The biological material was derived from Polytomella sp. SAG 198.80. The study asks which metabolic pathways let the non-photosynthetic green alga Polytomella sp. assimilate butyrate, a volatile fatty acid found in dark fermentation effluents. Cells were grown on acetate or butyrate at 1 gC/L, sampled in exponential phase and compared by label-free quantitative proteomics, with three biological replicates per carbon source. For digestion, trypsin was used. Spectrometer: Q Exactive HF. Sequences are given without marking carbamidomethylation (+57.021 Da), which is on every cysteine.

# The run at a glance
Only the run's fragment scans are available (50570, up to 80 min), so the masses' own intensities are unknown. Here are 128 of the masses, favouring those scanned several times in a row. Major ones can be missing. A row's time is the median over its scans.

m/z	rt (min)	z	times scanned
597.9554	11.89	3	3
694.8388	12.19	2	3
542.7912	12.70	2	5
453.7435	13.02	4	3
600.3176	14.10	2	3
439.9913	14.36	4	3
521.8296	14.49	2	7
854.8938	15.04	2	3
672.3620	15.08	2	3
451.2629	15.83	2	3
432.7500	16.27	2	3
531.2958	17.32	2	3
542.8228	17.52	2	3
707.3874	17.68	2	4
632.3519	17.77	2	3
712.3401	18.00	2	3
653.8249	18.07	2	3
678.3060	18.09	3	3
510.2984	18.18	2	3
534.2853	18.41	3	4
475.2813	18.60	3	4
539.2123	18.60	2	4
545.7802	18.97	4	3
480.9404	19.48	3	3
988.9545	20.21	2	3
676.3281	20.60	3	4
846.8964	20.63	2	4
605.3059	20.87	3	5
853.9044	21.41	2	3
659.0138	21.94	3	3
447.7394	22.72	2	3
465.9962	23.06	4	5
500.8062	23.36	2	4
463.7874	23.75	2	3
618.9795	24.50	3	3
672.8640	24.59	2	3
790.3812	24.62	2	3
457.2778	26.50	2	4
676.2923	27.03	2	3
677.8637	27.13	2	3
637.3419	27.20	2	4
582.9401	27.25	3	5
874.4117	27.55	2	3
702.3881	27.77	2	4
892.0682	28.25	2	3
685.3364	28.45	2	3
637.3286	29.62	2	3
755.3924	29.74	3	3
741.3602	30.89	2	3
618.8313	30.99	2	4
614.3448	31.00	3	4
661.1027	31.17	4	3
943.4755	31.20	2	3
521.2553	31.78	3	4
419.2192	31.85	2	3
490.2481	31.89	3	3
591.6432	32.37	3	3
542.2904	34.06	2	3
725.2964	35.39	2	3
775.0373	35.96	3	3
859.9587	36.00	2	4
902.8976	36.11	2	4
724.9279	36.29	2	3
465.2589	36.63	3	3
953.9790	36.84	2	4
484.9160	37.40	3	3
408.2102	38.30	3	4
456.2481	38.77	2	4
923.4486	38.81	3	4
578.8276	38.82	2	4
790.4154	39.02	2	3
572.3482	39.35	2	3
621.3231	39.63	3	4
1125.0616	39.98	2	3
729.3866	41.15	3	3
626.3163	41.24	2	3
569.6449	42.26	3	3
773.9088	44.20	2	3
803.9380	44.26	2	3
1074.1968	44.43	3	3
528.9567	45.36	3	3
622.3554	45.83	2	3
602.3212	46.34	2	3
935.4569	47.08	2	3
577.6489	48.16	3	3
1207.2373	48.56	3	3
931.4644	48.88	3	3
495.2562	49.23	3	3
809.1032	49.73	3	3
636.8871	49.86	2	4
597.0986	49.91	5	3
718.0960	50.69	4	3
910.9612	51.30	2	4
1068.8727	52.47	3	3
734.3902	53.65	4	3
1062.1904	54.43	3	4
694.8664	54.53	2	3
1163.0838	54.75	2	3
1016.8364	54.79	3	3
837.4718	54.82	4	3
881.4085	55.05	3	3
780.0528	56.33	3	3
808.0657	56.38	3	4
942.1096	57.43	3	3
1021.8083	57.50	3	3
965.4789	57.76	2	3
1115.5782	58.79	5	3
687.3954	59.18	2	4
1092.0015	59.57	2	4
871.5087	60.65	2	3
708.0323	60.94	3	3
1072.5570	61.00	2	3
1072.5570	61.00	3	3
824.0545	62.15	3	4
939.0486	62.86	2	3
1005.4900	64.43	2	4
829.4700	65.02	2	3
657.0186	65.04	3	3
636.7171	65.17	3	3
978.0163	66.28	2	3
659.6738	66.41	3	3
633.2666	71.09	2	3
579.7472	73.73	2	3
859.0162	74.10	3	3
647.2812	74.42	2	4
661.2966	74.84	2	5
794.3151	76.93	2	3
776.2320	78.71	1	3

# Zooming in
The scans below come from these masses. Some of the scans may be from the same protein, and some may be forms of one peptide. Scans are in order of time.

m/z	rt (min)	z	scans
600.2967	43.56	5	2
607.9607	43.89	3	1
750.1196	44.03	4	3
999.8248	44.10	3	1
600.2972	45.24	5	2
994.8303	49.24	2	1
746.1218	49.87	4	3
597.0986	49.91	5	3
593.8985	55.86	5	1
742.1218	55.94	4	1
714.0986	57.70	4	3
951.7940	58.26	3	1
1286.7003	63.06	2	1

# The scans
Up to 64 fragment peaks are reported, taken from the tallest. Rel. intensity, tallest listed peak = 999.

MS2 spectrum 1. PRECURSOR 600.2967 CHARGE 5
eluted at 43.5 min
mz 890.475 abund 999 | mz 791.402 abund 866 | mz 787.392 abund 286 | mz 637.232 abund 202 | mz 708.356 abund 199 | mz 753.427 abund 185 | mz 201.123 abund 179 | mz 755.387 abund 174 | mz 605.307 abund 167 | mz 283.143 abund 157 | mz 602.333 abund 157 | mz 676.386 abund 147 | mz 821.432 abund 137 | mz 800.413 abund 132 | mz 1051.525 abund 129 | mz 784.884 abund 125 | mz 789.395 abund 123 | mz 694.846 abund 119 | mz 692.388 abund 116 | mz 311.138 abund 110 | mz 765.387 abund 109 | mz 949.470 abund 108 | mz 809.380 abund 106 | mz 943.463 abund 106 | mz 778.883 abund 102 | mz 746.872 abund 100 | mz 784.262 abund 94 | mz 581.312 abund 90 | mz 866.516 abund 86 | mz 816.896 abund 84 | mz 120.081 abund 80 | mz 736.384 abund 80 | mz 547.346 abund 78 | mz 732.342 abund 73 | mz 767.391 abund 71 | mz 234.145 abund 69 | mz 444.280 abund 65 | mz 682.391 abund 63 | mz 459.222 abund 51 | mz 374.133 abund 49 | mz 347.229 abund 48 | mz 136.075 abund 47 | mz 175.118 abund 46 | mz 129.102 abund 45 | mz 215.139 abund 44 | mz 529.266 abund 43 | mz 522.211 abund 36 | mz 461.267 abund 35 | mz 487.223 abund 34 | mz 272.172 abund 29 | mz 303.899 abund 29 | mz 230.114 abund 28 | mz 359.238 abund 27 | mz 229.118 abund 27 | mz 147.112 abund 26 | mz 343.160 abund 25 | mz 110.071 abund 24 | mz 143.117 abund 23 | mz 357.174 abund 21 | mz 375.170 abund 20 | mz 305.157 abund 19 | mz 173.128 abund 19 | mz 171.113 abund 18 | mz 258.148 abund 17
Ions assigned:
* 110.071 = Imm-H
* 120.081 = Imm-F
* 129.102 = y1-H2O
* 147.112 = y1
* 234.145 = y2
* 347.229 = y3
* 375.170 = b3
* 444.280 = y4
* 522.211 = b4
* 637.232 = b5
* 692.388 = y6
* 784.262 = b6
* 821.432 = y7
Potential peptides:
  KDMM[Oxidation]DM[Oxidation]LEFAGLHGVKPMIETFPLSK, 0.50
  KDMM[Oxidation]DMLEFAGLHGVKPM[Oxidation]IETFPLSK, 0.15
  KDM[Oxidation]MDM[Oxidation]LEFAGLHGVKPMIETFPLSK, 0.15
  anything else, 0.20
Source protein: Enoyl reductase (ER) domain-containing protein (PPAR00522_LOCUS15430, A0A7S0VAU5, Polytomella parva)

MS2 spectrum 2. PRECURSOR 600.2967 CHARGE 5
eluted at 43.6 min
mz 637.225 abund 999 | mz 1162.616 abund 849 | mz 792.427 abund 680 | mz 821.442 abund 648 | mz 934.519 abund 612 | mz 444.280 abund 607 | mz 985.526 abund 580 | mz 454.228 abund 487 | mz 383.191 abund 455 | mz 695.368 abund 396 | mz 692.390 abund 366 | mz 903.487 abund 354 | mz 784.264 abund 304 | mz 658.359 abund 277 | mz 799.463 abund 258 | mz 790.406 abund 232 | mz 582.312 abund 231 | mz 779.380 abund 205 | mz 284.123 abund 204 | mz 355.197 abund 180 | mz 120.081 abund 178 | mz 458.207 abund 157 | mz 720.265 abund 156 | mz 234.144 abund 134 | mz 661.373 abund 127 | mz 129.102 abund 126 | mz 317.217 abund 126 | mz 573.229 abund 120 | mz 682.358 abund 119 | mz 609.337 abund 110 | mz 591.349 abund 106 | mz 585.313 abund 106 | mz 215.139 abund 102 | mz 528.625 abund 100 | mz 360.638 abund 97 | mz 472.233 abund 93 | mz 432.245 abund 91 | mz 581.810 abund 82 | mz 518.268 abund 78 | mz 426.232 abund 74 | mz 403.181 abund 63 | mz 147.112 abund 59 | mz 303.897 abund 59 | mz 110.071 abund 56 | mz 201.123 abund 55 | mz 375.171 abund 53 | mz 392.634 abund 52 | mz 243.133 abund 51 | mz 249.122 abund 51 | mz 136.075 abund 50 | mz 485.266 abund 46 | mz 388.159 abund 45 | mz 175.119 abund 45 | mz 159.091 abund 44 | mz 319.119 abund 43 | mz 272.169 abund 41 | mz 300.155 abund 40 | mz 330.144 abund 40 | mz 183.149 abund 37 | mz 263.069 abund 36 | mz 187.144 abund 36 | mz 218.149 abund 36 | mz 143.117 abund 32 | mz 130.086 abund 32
Ions assigned:
* 110.071 = Imm-H
* 120.081 = Imm-F
* 129.102 = y1-H2O
* 130.086 = y1-NH3
* 147.112 = y1
* 201.123 = int(LS)
* 215.139 = int(LE-CO)
* 234.144 = y2
* 243.133 = int(LE)
* 249.122 = int(TF)
* 263.069 = int(M[Oxidation]D)
* 319.119 = b5++
* 375.171 = b3
* 392.634 = b6++
* 444.280 = y4
* 458.207 = b4-CH4SO
* 528.625 = y14+++
* 573.229 = b5-CH4SO
* 581.810 = y10++
* 591.349 = y5
* 637.225 = b5
* 692.390 = y6
* 720.265 = b6-CH4SO
* 784.264 = b6
* 792.427 = y14++
* 821.442 = y7
* 934.519 = y8
* 1162.616 = y10
Potential peptides:
  KDMM[Oxidation]DM[Oxidation]LEFAGLHGVKPMIETFPLSK, 0.70
  KDM[Oxidation]MDM[Oxidation]LEFAGLHGVKPMIETFPLSK, 0.20
Source protein: Enoyl reductase (ER) domain-containing protein (PPAR00522_LOCUS15430, A0A7S0VAU5, Polytomella parva)

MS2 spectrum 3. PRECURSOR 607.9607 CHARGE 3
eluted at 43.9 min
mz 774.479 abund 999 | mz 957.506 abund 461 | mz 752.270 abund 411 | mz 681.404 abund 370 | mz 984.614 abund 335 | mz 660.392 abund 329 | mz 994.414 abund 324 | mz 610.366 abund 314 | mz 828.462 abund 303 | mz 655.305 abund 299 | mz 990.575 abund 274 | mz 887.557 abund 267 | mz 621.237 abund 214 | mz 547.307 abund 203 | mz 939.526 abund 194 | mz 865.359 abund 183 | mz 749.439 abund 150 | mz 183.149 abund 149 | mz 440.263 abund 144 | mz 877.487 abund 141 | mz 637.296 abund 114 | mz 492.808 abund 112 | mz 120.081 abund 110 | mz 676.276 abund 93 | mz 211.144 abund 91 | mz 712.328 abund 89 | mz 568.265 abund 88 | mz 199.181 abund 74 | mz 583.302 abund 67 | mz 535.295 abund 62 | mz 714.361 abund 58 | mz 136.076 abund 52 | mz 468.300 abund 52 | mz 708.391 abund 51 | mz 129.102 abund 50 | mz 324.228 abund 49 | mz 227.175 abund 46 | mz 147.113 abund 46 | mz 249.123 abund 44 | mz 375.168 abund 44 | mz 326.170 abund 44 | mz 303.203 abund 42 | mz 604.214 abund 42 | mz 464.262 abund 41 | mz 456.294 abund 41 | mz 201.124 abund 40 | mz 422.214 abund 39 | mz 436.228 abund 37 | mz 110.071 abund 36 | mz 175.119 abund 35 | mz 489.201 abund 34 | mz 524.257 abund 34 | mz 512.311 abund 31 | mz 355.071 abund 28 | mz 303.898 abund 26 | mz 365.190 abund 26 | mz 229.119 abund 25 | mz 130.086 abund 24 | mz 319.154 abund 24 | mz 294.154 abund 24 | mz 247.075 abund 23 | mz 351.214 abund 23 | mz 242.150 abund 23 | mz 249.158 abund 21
Ions assigned:
* 110.071 = Imm-H
* 120.081 = Imm-F
* 129.102 = y1-H2O
* 130.086 = y1-NH3
* 147.113 = y1
* 242.150 = int(AGL)
* 294.154 = int(HGV)
* 303.203 = y3
* 365.190 = int(GLHG)
* 375.168 = b3
* 440.263 = y4
* 489.201 = int(DMLE)
* 604.214 = b5-NH3
* 610.366 = y6
* 621.237 = b5
* 681.404 = y7
* 752.270 = b6
* 828.462 = y8
* 865.359 = b7
* 957.506 = y9
* 994.414 = b8
Potential peptides:
  KDMMDMLEFAGLHGVK, 0.99
Source protein: Enoyl reductase (ER) domain-containing protein (PPAR00522_LOCUS15430, A0A7S0VAU5, Polytomella parva)

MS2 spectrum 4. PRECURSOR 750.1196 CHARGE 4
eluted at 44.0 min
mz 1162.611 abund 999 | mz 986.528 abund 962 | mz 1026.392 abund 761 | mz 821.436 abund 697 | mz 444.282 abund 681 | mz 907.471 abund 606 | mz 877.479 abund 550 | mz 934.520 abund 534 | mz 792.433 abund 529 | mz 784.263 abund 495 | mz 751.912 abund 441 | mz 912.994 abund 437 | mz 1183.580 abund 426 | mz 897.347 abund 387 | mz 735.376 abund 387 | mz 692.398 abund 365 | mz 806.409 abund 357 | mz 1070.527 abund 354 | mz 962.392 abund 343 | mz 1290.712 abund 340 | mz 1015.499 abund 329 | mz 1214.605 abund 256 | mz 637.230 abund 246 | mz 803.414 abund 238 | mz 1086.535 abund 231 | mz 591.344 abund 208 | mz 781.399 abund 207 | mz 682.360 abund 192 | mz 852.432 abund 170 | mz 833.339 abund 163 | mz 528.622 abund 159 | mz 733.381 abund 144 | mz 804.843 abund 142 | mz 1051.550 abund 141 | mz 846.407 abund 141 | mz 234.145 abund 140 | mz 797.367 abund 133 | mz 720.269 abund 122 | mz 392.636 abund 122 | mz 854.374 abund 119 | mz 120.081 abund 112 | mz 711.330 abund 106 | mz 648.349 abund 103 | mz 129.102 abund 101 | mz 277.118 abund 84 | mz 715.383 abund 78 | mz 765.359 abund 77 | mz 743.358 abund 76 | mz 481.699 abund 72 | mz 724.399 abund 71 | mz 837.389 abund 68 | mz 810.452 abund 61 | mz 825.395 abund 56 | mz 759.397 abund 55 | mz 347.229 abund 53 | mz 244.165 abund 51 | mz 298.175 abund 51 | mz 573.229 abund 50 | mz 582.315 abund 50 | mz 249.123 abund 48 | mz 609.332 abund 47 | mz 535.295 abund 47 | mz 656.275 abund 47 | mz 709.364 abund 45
Ions assigned:
* 120.081 = Imm-F
* 129.102 = y1-H2O
* 234.145 = y2
* 249.123 = int(TF)
* 277.118 = int(EF)
* 298.175 = int(PLS)
* 347.229 = y3
* 392.636 = b6++
* 444.282 = y4
* 528.622 = y14+++
* 573.229 = b5-CH4SO
* 591.344 = y5
* 637.230 = b5
* 692.398 = y6
* 715.383 = y13-NH3++
* 720.269 = b6-CH4SO
* 784.263 = b6
* 792.433 = y14++
* 803.414 = y7-H2O
* 804.843 = b14++
* 821.436 = y7
* 854.374 = b15++
* 877.479 = y16++
* 897.347 = b7
* 912.994 = y17++
* 934.520 = y8
* 962.392 = b8-CH4SO
* 986.528 = y18++
* 1026.392 = b8
* 1162.611 = y10
* 1290.712 = y11
Potential peptides:
  KDM[Oxidation]MDM[Oxidation]LEFAGLHGVKPMIETFPLSK, 0.55
  KDMM[Oxidation]DM[Oxidation]LEFAGLHGVKPMIETFPLSK, 0.40
Source protein: Enoyl reductase (ER) domain-containing protein (PPAR00522_LOCUS15430, A0A7S0VAU5, Polytomella parva)

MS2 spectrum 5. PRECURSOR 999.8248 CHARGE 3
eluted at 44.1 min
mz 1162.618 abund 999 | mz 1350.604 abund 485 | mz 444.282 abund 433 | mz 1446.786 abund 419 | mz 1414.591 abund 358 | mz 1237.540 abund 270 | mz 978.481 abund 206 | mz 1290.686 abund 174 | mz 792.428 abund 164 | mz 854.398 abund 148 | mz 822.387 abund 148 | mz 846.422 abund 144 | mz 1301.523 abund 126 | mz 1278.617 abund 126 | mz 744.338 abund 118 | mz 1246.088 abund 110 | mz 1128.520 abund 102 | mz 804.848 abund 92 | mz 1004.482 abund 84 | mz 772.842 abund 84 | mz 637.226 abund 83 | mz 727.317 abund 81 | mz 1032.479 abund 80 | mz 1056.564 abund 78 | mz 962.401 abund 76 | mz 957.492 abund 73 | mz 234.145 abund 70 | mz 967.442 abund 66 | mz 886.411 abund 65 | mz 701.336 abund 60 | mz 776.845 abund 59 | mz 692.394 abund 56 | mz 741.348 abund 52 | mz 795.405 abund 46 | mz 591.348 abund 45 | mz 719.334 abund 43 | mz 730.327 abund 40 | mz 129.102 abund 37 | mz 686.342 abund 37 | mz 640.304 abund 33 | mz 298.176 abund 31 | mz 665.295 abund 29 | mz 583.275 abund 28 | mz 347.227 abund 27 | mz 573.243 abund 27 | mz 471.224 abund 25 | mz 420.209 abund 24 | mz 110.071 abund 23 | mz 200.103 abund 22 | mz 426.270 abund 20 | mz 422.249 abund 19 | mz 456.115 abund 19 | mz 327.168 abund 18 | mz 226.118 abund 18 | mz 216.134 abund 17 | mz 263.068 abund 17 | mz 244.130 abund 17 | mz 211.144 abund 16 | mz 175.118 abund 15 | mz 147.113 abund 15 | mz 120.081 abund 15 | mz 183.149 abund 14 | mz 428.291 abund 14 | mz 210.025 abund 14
Ions assigned:
* 110.071 = Imm-H
* 120.081 = Imm-F
* 129.102 = y1-H2O
* 147.113 = y1
* 183.149 = int(PL-CO)
* 211.144 = int(PL)
* 216.134 = a2
* 226.118 = b2-H2O
* 234.145 = y2
* 244.130 = b2
* 263.068 = int(DM[Oxidation])
* 298.176 = int(PLS)
* 327.168 = b3-CH4SO
* 347.227 = y3
* 422.249 = int(HGVK)
* 426.270 = y4-H2O
* 444.282 = y4
* 471.224 = int(PMIE)
* 591.348 = y5
* 637.226 = b5
* 692.394 = y6
* 792.428 = y14++
* 804.848 = b14++
* 962.401 = b8-CH4SO
* 1032.479 = b18++
* 1162.618 = y10
* 1301.523 = b11
* 1350.604 = b12-CH4SO
* 1414.591 = b12
* 1446.786 = y13
Potential peptides:
  KDM[Oxidation]MDM[Oxidation]LEFAGLHGVKPMIETFPLSK, 0.55
  KDMM[Oxidation]DM[Oxidation]LEFAGLHGVKPMIETFPLSK, 0.45
Source protein: Enoyl reductase (ER) domain-containing protein (PPAR00522_LOCUS15430, A0A7S0VAU5, Polytomella parva)

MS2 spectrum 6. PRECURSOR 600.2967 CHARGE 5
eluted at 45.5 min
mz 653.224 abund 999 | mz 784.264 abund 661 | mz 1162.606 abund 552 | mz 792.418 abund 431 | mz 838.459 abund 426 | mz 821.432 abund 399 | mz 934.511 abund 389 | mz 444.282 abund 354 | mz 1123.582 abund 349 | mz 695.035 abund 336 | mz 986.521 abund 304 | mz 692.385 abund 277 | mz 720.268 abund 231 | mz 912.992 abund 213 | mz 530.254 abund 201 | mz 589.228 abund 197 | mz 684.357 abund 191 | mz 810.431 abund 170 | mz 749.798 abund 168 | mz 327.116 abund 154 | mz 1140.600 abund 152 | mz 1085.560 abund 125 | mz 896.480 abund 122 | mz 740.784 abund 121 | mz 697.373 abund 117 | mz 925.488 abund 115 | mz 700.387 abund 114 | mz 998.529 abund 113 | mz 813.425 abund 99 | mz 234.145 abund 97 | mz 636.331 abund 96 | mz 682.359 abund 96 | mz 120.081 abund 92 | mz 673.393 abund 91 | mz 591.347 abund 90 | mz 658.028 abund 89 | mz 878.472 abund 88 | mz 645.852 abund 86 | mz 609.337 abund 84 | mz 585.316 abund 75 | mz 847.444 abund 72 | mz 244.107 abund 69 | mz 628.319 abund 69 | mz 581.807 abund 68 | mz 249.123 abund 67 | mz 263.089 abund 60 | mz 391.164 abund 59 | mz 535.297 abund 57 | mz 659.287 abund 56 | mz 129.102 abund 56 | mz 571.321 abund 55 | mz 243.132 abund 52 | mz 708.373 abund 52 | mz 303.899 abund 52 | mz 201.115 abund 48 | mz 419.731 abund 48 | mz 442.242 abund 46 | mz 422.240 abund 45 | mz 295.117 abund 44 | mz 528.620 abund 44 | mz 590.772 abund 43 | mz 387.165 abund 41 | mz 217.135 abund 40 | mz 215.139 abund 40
Ions assigned:
* 120.081 = Imm-F
* 129.102 = y1-H2O
* 215.139 = int(LE-CO)
* 234.145 = y2
* 243.132 = int(LE)
* 249.123 = int(TF)
* 327.116 = b5++
* 391.164 = b3
* 444.282 = y4
* 528.620 = y14+++
* 581.807 = y10++
* 585.316 = y16+++
* 591.347 = y5
* 645.852 = y11++
* 653.224 = b5
* 658.028 = y18+++
* 692.385 = y6
* 720.268 = b6-CH4SO
* 784.264 = b6
* 792.418 = y14++
* 821.432 = y7
* 912.992 = y17++
* 934.511 = y8
* 986.521 = y18++
* 1162.606 = y10
Potential peptides:
  KDM[Oxidation]M[Oxidation]DMLEFAGLHGVKPMIETFPLSK, 0.95
Source protein: Enoyl reductase (ER) domain-containing protein (PPAR00522_LOCUS15430, A0A7S0VAU5, Polytomella parva)

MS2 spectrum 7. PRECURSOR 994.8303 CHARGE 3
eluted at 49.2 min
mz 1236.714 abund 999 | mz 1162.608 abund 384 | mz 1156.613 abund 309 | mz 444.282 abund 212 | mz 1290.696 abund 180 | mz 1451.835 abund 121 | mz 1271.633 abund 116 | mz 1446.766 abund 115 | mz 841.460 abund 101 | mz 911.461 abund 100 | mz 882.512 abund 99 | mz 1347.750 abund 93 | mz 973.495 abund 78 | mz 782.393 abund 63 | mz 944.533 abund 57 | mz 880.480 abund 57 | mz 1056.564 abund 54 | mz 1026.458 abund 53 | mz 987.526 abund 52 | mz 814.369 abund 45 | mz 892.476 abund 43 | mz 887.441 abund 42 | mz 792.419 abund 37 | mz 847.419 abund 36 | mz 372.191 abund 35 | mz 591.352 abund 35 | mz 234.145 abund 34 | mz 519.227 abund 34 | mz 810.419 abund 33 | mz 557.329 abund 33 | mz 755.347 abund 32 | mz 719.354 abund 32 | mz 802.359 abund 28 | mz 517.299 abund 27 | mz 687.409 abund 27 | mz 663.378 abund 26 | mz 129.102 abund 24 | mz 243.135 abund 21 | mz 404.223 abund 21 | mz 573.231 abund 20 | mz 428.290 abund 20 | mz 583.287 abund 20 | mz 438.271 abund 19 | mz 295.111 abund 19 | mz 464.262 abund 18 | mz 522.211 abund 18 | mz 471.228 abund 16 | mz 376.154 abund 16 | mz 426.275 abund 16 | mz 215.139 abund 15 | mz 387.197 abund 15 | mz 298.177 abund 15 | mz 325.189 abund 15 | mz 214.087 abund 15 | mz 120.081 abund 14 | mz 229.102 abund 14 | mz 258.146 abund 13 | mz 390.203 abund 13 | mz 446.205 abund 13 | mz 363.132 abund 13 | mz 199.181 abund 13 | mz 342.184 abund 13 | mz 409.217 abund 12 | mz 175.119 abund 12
Ions assigned:
* 120.081 = Imm-F
* 129.102 = y1-H2O
* 234.145 = y2
* 298.177 = int(PLS)
* 342.184 = int(PMI)
* 372.191 = int(LEF-H2O)
* 390.203 = int(LEF)
* 426.275 = y4-H2O
* 444.282 = y4
* 471.228 = int(PMIE)
* 522.211 = b4
* 573.231 = b5-CH4SO
* 591.352 = y5
* 792.419 = y14++
* 1162.608 = y10
* 1290.696 = y11
Potential peptides:
  KDMM[Oxidation]DMLEFAGLHGVKPMIETFPLSK via the M+1 peak, 0.35
  KDM[Oxidation]MDMLEFAGLHGVKPMIETFPLSK via the M+1 peak, 0.25
  KDMMDM[Oxidation]LEFAGLHGVKPMIETFPLSK via the M+1 peak, 0.15
  anything else, 0.25
Source protein: Enoyl reductase (ER) domain-containing protein (PPAR00522_LOCUS15430, A0A7S0VAU5, Polytomella parva), if the peptide is right

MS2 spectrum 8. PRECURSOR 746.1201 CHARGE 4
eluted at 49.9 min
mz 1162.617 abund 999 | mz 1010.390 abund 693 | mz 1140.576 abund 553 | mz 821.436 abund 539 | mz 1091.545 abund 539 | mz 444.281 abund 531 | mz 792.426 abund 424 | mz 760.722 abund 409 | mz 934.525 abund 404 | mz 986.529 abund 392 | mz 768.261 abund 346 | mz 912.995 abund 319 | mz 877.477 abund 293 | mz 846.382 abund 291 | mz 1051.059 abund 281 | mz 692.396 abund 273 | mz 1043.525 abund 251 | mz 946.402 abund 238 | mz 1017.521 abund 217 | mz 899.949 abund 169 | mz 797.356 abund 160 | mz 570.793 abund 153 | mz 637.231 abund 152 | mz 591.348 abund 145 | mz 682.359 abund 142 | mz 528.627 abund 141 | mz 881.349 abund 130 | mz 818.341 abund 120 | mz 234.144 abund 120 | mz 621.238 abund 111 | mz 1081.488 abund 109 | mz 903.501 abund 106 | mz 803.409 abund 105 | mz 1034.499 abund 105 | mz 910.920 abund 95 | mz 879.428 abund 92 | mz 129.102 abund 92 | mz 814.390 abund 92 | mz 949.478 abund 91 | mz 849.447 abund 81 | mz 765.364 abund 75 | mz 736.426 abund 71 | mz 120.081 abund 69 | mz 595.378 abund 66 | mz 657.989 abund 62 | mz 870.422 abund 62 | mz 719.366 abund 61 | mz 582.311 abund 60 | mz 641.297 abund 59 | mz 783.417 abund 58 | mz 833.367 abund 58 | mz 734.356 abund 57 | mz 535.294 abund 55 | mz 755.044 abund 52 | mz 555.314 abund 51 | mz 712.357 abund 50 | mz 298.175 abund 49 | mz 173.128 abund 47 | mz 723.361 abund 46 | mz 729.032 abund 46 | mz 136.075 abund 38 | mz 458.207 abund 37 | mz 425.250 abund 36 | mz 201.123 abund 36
Ions assigned:
* 120.081 = Imm-F
* 129.102 = y1-H2O
* 173.128 = int(LS-CO)
* 201.123 = int(LS)
* 234.144 = y2
* 298.175 = int(PLS)
* 444.281 = y4
* 458.207 = b4-CH4SO
* 528.627 = y14+++
* 591.348 = y5
* 637.231 = b5
* 692.396 = y6
* 768.261 = b6
* 783.417 = y14-H2O++
* 792.426 = y14++
* 821.436 = y7
* 846.382 = b15++
* 877.477 = y16++
* 881.349 = b7
* 912.995 = y17++
* 934.525 = y8
* 946.402 = b8-CH4SO
* 986.529 = y18++
* 1010.390 = b8
* 1051.059 = y19++
* 1162.617 = y10
Potential peptides:
  KDM[Oxidation]MDMLEFAGLHGVKPMIETFPLSK, 0.50
  KDMM[Oxidation]DMLEFAGLHGVKPMIETFPLSK, 0.40
  KDMMDM[Oxidation]LEFAGLHGVKPMIETFPLSK, 0.10
Source protein: Enoyl reductase (ER) domain-containing protein (PPAR00522_LOCUS15430, A0A7S0VAU5, Polytomella parva)

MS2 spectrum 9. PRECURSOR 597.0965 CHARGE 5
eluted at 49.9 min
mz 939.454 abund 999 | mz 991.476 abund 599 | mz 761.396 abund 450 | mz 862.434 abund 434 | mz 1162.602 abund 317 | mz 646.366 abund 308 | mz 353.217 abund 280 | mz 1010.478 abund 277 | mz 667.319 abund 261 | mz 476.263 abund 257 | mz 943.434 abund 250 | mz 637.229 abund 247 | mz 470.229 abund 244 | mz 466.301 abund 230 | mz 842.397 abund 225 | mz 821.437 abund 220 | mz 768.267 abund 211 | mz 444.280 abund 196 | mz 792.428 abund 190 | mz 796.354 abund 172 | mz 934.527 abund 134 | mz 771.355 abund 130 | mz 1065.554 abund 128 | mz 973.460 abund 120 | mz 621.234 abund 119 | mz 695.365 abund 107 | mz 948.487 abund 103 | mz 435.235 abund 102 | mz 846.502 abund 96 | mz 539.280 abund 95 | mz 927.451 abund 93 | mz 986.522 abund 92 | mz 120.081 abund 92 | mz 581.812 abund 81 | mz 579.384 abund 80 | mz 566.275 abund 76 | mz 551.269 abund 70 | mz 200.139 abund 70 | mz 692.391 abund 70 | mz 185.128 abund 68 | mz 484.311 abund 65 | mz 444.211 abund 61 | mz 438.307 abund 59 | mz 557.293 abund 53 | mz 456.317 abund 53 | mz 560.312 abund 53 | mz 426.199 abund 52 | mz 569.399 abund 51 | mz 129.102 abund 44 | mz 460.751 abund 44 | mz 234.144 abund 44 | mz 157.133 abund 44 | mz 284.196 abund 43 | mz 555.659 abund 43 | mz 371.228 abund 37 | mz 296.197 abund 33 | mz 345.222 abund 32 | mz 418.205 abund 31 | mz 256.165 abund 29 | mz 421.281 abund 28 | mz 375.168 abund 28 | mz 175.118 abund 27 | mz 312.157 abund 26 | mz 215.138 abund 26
Against scan 6, the neutral mass is about 16.00 Da lighter. Recurring here: scan 6's y4, y6, y7, y8, y10, y10++, y14++ and y18++. Shifted by that mass: that scan's b3 to 375.168, b5 to 637.229, b6 to 768.267.
Ions assigned:
* 120.081 = Imm-F
* 129.102 = y1-H2O
* 234.144 = y2
* 375.168 = b3
* 444.280 = y4
* 581.812 = y10++
* 637.229 = b5
* 692.391 = y6
* 768.267 = b6
* 792.428 = y14++
* 821.437 = y7
* 934.527 = y8
* 986.522 = y18++
* 1065.554 = y9
* 1162.602 = y10
Potential peptides:
  KDMM[Oxidation]DMLEFAGLHGVKPMIETFPLSK, 0.50
  KDMMDM[Oxidation]LEFAGLHGVKPMIETFPLSK, 0.30
  KDM[Oxidation]MDMLEFAGLHGVKPMIETFPLSK, 0.05
Source protein: Enoyl reductase (ER) domain-containing protein (PPAR00522_LOCUS15430, A0A7S0VAU5, Polytomella parva)

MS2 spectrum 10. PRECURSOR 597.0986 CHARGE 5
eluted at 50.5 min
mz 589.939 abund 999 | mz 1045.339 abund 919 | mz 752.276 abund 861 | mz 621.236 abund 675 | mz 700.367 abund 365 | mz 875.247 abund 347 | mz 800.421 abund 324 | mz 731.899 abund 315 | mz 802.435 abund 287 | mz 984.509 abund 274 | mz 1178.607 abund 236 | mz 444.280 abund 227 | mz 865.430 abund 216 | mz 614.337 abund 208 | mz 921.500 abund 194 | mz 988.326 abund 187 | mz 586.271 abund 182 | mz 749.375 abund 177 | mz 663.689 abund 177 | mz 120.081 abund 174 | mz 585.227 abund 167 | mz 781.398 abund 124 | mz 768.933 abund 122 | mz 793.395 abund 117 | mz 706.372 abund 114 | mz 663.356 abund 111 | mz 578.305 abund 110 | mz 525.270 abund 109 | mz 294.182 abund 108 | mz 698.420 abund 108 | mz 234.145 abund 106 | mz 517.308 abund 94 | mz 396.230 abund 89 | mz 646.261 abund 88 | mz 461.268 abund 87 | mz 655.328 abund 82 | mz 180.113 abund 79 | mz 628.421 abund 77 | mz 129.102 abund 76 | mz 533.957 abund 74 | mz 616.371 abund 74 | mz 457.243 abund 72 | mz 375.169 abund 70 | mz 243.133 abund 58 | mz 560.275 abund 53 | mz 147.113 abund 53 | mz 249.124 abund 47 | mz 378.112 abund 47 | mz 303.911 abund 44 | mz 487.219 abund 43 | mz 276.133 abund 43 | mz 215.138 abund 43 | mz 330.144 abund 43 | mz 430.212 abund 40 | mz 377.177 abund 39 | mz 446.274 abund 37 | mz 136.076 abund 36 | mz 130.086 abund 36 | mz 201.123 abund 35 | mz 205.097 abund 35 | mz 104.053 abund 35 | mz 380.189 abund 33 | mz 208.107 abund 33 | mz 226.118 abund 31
Compared with scan 6, the neutral mass is about 15.99 Da lighter. Recurring here: that scan's y2 and y4. Moved by the same mass: scan 6's b3 to 375.169.
Ions assigned:
* 104.053 = Imm-M
* 120.081 = Imm-F
* 129.102 = y1-H2O
* 130.086 = y1-NH3
* 147.113 = y1
* 226.118 = b2-H2O
* 234.145 = y2
* 276.133 = int(FAG)
* 375.169 = b3
* 378.112 = int(DMM)
* 444.280 = y4
* 487.219 = int(PM[Oxidation]IE)
* 533.957 = y14+++
* 614.337 = y17+++
* 621.236 = b5
* 663.356 = y18+++
* 663.689 = y18+++ 13C
* 706.372 = y19+++
* 731.899 = y13++
* 752.276 = b6
* 800.421 = y14++
* 1178.607 = y10
Potential peptides:
  KDMMDMLEFAGLHGVKPM[Oxidation]IETFPLSK, 0.90
Source protein: Enoyl reductase (ER) domain-containing protein (PPAR00522_LOCUS15430, A0A7S0VAU5, Polytomella parva)

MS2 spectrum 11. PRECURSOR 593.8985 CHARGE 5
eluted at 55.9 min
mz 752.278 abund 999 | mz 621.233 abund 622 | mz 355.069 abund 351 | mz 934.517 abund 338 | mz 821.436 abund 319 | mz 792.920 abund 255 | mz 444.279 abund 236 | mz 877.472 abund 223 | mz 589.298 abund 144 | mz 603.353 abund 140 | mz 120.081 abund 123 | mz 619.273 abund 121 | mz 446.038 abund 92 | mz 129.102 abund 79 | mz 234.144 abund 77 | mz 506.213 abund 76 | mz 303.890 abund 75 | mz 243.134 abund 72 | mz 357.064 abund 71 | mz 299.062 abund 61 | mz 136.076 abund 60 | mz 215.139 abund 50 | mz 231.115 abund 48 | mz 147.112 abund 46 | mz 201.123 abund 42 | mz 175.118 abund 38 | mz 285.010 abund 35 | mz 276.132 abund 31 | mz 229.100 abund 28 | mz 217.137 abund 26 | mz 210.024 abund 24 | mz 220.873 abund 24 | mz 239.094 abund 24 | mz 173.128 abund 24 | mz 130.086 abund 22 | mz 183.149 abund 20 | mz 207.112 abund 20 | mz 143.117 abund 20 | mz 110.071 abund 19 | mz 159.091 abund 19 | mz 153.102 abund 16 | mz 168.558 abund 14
Against scan 10, this peptide measures about 16.00 Da lighter. Recurring here: scan 10's b5, b6, y1, y2 and y4.
Ions assigned:
* 110.071 = Imm-H
* 120.081 = Imm-F
* 129.102 = y1-H2O
* 130.086 = y1-NH3
* 147.112 = y1
* 173.128 = int(LS-CO)
* 201.123 = int(LS)
* 215.139 = int(LE-CO)
* 229.100 = int(PM)
* 234.144 = y2
* 243.134 = int(LE)
* 276.132 = int(FAG)
* 444.279 = y4
* 506.213 = b4
* 621.233 = b5
* 752.278 = b6
* 821.436 = y7
* 934.517 = y8
Potential peptides:
  KDMMDMLEFAGLHGVKPMIETFPLSK, 0.90
Source protein: Enoyl reductase (ER) domain-containing protein (PPAR00522_LOCUS15430, A0A7S0VAU5, Polytomella parva)

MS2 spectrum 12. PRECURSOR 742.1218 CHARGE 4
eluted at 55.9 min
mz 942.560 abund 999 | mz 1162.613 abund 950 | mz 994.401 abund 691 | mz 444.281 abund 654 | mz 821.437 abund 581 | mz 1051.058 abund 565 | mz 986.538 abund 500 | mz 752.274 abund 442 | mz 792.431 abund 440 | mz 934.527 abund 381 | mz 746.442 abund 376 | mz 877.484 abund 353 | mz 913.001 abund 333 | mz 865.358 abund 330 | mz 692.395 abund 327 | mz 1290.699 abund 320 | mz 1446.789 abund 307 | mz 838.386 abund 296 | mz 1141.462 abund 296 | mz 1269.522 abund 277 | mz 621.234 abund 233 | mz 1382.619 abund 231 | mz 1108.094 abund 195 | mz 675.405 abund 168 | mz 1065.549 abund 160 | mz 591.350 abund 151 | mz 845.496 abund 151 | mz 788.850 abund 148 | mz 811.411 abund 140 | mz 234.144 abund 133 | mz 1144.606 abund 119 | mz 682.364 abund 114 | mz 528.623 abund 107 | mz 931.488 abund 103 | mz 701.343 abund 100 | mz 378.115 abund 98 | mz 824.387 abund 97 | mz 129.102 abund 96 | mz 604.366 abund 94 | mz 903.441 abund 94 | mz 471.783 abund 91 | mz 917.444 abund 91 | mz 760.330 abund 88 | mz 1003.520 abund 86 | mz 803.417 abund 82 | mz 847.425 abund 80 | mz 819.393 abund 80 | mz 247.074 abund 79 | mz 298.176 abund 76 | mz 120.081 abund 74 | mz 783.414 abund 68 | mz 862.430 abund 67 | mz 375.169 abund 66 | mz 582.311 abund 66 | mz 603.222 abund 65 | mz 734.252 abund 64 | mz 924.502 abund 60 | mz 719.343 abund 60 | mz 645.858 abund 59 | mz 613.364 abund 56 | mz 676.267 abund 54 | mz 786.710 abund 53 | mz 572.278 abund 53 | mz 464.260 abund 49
Same neutral mass as scan 11, in a different charge state and at about the same time. The peaks in common include scan 11's b5, b6, y2, y4, y7 and y8.
Ions assigned:
* 120.081 = Imm-F
* 129.102 = y1-H2O
* 234.144 = y2
* 247.074 = int(DM)
* 298.176 = int(PLS)
* 375.169 = b3
* 378.115 = int(DMM)
* 444.281 = y4
* 528.623 = y14+++
* 591.350 = y5
* 603.222 = b5-H2O
* 621.234 = b5
* 645.858 = y11++
* 692.395 = y6
* 719.343 = int(PMIETF)
* 752.274 = b6
* 760.330 = b13++
* 783.414 = y14-H2O++
* 788.850 = b14++
* 792.431 = y14++
* 803.417 = y7-H2O
* 821.437 = y7
* 838.386 = b15++
* 865.358 = b7
* 877.484 = y16++
* 913.001 = y17++
* 934.527 = y8
* 986.538 = y18++
* 994.401 = b8
* 1051.058 = y19++
* 1065.549 = y9
* 1141.462 = b9
* 1144.606 = y10-H2O
* 1162.613 = y10
* 1269.522 = b11
* 1290.699 = y11
* 1382.619 = b12
* 1446.789 = y13
Potential peptides:
  KDMMDMLEFAGLHGVKPMIETFPLSK, 0.99
Source protein: Enoyl reductase (ER) domain-containing protein (PPAR00522_LOCUS15430, A0A7S0VAU5, Polytomella parva)

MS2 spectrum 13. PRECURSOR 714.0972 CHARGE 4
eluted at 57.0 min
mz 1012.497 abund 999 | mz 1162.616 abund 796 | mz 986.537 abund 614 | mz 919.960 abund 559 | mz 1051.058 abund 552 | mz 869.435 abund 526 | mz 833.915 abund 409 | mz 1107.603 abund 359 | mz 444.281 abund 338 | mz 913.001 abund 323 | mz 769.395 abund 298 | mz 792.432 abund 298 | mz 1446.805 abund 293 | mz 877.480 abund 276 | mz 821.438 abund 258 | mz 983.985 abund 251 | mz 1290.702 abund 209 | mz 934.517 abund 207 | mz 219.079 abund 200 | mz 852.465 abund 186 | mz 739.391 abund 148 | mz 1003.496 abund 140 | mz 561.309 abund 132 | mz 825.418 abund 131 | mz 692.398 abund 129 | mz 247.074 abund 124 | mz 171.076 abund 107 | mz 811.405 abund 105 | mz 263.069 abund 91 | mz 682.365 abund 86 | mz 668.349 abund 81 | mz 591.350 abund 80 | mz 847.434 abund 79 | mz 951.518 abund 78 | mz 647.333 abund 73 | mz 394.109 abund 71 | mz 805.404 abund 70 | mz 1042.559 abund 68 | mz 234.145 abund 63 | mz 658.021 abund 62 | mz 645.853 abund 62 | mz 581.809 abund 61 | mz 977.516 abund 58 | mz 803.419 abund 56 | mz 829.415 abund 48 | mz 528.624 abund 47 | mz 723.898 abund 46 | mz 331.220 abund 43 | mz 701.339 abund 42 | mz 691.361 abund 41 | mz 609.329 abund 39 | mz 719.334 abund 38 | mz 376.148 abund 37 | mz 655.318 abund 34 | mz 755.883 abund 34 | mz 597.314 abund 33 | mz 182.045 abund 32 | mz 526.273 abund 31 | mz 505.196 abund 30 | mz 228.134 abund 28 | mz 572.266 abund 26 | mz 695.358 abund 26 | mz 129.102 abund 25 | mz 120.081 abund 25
Relative to scan 10, this peptide measures about 128.10 Da lighter. The peaks in common include that scan's y2 and y4. Moved by the same mass: that scan's b3 to 247.074 (b2 here).
Ions assigned:
* 120.081 = Imm-F
* 129.102 = y1-H2O
* 219.079 = a2
* 234.145 = y2
* 247.074 = b2
* 263.069 = int(M[Oxidation]D)
* 394.109 = b3
* 444.281 = y4
* 528.624 = y14+++
* 581.809 = y10++
* 591.350 = y5
* 645.853 = y11++
* 658.021 = y18+++
* 692.398 = y6
* 723.898 = y13++
* 792.432 = y14++
* 803.419 = y7-H2O
* 821.438 = y7
* 877.480 = y16++
* 913.001 = y17++
* 934.517 = y8
* 977.516 = y18-H2O++
* 986.537 = y18++
* 1042.559 = y19-NH3++
* 1051.058 = y19++
* 1107.603 = y20++
* 1162.616 = y10
* 1290.702 = y11
* 1446.805 = y13
Potential peptides:
  DMM[Oxidation]DMLEFAGLHGVKPMIETFPLSK, 0.75
  DM[Oxidation]MDMLEFAGLHGVKPMIETFPLSK, 0.20
  DMMDM[Oxidation]LEFAGLHGVKPMIETFPLSK, 0.05
Source protein: Enoyl reductase (ER) domain-containing protein (PPAR00522_LOCUS15430, A0A7S0VAU5, Polytomella parva)

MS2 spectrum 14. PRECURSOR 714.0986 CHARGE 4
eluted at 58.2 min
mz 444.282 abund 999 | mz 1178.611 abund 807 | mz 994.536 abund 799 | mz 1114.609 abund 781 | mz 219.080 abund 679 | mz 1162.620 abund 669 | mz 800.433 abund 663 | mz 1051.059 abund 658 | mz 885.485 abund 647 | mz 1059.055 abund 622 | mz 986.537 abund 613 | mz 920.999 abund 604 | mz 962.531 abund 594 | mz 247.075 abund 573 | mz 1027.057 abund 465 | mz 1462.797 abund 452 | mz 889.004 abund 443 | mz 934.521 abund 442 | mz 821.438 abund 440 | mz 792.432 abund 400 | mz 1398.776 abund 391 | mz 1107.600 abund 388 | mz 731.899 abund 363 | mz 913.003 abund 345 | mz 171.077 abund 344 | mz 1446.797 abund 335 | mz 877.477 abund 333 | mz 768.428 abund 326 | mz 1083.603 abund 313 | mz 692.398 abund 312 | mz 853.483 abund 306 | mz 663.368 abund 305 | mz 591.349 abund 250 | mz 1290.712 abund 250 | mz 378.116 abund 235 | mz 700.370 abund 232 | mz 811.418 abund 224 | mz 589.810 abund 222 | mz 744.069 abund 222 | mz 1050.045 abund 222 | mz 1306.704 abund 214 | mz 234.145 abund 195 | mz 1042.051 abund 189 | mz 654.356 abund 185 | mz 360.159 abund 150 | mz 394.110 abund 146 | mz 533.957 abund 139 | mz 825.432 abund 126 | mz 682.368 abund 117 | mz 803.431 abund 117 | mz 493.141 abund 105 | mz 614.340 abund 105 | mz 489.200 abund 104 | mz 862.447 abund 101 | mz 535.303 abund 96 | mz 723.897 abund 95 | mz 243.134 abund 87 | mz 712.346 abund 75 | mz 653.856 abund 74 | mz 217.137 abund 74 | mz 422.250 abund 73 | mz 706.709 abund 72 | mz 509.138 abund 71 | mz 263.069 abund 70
Compared with scan 10, the neutral mass is about 128.09 Da lighter. Recurring here: that scan's y2, y4, y10, y13++, y14++, y14+++ and y17+++. Moved by the same mass: scan 10's b3 to 247.075 (b2 here), b5 to 493.141 (b4 here).
Ions assigned:
* 219.080 = a2
* 234.145 = y2
* 243.134 = int(LE)
* 247.075 = b2
* 360.159 = int(DML)
* 378.116 = b3
* 422.250 = int(HGVK)
* 444.282 = y4
* 489.200 = int(DMLE)
* 493.141 = b4
* 533.957 = y14+++
* 589.810 = y10++
* 591.349 = y5
* 614.340 = y17+++
* 653.856 = y11++
* 692.398 = y6
* 731.899 = y13++
* 744.069 = y20+++
* 768.428 = y14-CH4SO++
* 800.433 = y14++
* 803.431 = y7-H2O
* 821.438 = y7
* 853.483 = y16-CH4SO++
* 885.485 = y16++
* 889.004 = y17-CH4SO++
* 920.999 = y17++
* 934.521 = y8
* 994.536 = y18++
* 1027.057 = y19-CH4SO++
* 1050.045 = y19-H2O++
* 1059.055 = y19++
* 1114.609 = y10-CH4SO
* 1178.611 = y10
* 1306.704 = y11
* 1462.797 = y13
Potential peptides:
  DMMDMLEFAGLHGVKPM[Oxidation]IETFPLSK, 0.98
Source protein: Enoyl reductase (ER) domain-containing protein (PPAR00522_LOCUS15430, A0A7S0VAU5, Polytomella parva)

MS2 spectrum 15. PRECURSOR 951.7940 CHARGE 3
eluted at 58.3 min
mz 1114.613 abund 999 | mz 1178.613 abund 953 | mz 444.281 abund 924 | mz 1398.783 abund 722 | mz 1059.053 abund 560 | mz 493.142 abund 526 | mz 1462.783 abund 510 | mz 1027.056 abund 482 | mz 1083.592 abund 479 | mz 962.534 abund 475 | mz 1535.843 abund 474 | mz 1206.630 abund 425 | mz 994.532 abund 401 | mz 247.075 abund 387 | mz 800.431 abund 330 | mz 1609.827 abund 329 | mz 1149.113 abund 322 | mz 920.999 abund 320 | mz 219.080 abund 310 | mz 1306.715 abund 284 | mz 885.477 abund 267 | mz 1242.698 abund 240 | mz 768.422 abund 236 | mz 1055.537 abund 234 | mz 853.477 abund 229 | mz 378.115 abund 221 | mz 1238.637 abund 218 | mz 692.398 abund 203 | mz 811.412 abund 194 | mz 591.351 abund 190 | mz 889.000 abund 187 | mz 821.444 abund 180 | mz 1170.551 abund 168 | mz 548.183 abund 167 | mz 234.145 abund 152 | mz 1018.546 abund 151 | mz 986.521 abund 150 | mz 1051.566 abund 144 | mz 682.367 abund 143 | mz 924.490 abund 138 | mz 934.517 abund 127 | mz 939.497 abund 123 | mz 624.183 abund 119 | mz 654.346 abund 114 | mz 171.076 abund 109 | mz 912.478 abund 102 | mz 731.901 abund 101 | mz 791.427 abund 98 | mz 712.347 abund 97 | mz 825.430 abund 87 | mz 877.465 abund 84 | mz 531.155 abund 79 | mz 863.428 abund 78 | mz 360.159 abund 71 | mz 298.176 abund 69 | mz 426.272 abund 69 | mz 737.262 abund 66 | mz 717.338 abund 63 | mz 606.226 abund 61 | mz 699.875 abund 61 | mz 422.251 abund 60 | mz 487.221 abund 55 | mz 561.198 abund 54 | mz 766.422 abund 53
The same neutral mass as scan 14, in a different charge state and at about the same time. Shared peaks include scan 14's y11, y13, y13++, y14++, y16++, y17++, y18++ and y19++.
Ions assigned:
* 219.080 = a2
* 234.145 = y2
* 247.075 = b2
* 298.176 = int(PLS)
* 360.159 = int(DML)
* 378.115 = b3
* 422.251 = int(HGVK)
* 426.272 = y4-H2O
* 444.281 = y4
* 487.221 = int(PM[Oxidation]IE)
* 493.142 = b4
* 591.351 = y5
* 624.183 = b5
* 692.398 = y6
* 731.901 = y13++
* 737.262 = b6
* 791.427 = y14-H2O++
* 800.431 = y14++
* 821.444 = y7
* 885.477 = y16++
* 889.000 = y17-CH4SO++
* 920.999 = y17++
* 934.517 = y8
* 962.534 = y18-CH4SO++
* 994.532 = y18++
* 1027.056 = y19-CH4SO++
* 1059.053 = y19++
* 1114.613 = y10-CH4SO
* 1178.613 = y10
* 1206.630 = y22-CH4SO++
* 1238.637 = y22++
* 1306.715 = y11
* 1462.783 = y13
Potential peptides:
  DMMDMLEFAGLHGVKPM[Oxidation]IETFPLSK, 0.99
Source protein: Enoyl reductase (ER) domain-containing protein (PPAR00522_LOCUS15430, A0A7S0VAU5, Polytomella parva)

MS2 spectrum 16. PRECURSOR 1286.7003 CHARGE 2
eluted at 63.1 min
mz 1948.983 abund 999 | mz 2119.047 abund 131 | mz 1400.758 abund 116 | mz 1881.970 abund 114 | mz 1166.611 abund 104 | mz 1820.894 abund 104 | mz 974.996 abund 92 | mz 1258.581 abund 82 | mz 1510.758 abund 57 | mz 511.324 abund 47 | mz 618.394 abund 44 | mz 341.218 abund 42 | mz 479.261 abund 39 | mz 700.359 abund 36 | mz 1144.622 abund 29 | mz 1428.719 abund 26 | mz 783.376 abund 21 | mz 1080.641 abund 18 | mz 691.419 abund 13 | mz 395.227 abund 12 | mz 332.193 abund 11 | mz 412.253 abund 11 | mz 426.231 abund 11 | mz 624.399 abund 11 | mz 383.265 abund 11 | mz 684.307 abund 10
Ions assigned:
* 332.193 = y3
* 341.218 = b3
* 412.253 = int(QIGI)
* 479.261 = y4
* 511.324 = b5
* 624.399 = b6
* 691.419 = y6
* 974.996 = y19++
* 1166.611 = y10
* 1510.758 = y13
* 1881.970 = b19
* 1948.983 = y19
Potential peptides:
  LVQIGIPGGGAVMNVPLQDLVFGQK plus a sodium ion in place of a proton (+21.982 Da), site not determined, 0.40
  anything else, 0.60
Source protein: Enoyl reductase (ER) domain-containing protein (PPAR00522_LOCUS15430, A0A7S0VAU5, Polytomella parva), if the peptide is right

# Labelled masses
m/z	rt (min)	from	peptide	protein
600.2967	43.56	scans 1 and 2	KDMM[Oxidation]DM[Oxidation]LEFAGLHGVKPMIETFPLSK (site uncertain)	Enoyl reductase (ER) domain-containing protein (A0A7S0VAU5)
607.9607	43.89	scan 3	KDMMDMLEFAGLHGVK	Enoyl reductase (ER) domain-containing protein (A0A7S0VAU5)
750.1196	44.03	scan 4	KDM[Oxidation]MDM[Oxidation]LEFAGLHGVKPMIETFPLSK (site uncertain)	Enoyl reductase (ER) domain-containing protein (A0A7S0VAU5)
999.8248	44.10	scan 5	KDM[Oxidation]MDM[Oxidation]LEFAGLHGVKPMIETFPLSK (site uncertain)	Enoyl reductase (ER) domain-containing protein (A0A7S0VAU5)
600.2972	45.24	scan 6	KDM[Oxidation]M[Oxidation]DMLEFAGLHGVKPMIETFPLSK	Enoyl reductase (ER) domain-containing protein (A0A7S0VAU5)
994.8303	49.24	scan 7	KDMM[Oxidation]DMLEFAGLHGVKPMIETFPLSK via the M+1 peak (only a guess)	Enoyl reductase (ER) domain-containing protein (A0A7S0VAU5), if the peptide is right
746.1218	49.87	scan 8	KDM[Oxidation]MDMLEFAGLHGVKPMIETFPLSK (site uncertain)	Enoyl reductase (ER) domain-containing protein (A0A7S0VAU5)
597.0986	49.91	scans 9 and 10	KDMMDMLEFAGLHGVKPM[Oxidation]IETFPLSK	Enoyl reductase (ER) domain-containing protein (A0A7S0VAU5)
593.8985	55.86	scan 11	KDMMDMLEFAGLHGVKPMIETFPLSK	Enoyl reductase (ER) domain-containing protein (A0A7S0VAU5)
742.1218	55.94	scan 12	KDMMDMLEFAGLHGVKPMIETFPLSK	Enoyl reductase (ER) domain-containing protein (A0A7S0VAU5)
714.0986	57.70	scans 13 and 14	DMMDMLEFAGLHGVKPM[Oxidation]IETFPLSK	Enoyl reductase (ER) domain-containing protein (A0A7S0VAU5)
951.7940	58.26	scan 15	DMMDMLEFAGLHGVKPM[Oxidation]IETFPLSK	Enoyl reductase (ER) domain-containing protein (A0A7S0VAU5)
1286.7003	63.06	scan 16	LVQIGIPGGGAVMNVPLQDLVFGQK, carrying a sodium ion in place of a proton (+21.982 Da) at an undetermined site (only a guess)	Enoyl reductase (ER) domain-containing protein (A0A7S0VAU5), if the peptide is right

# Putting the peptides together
- Scans 1, 2, 3, 4, 5, 6, 8, 9, 10, 11, 12, 13, 14 and 15: 3 peptides of Enoyl reductase (ER) domain-containing protein (PPAR00522_LOCUS15430, A0A7S0VAU5, Polytomella parva). These scans cover residues 374-399 of its 425 residues. Scans 7 and 16 may belong here too.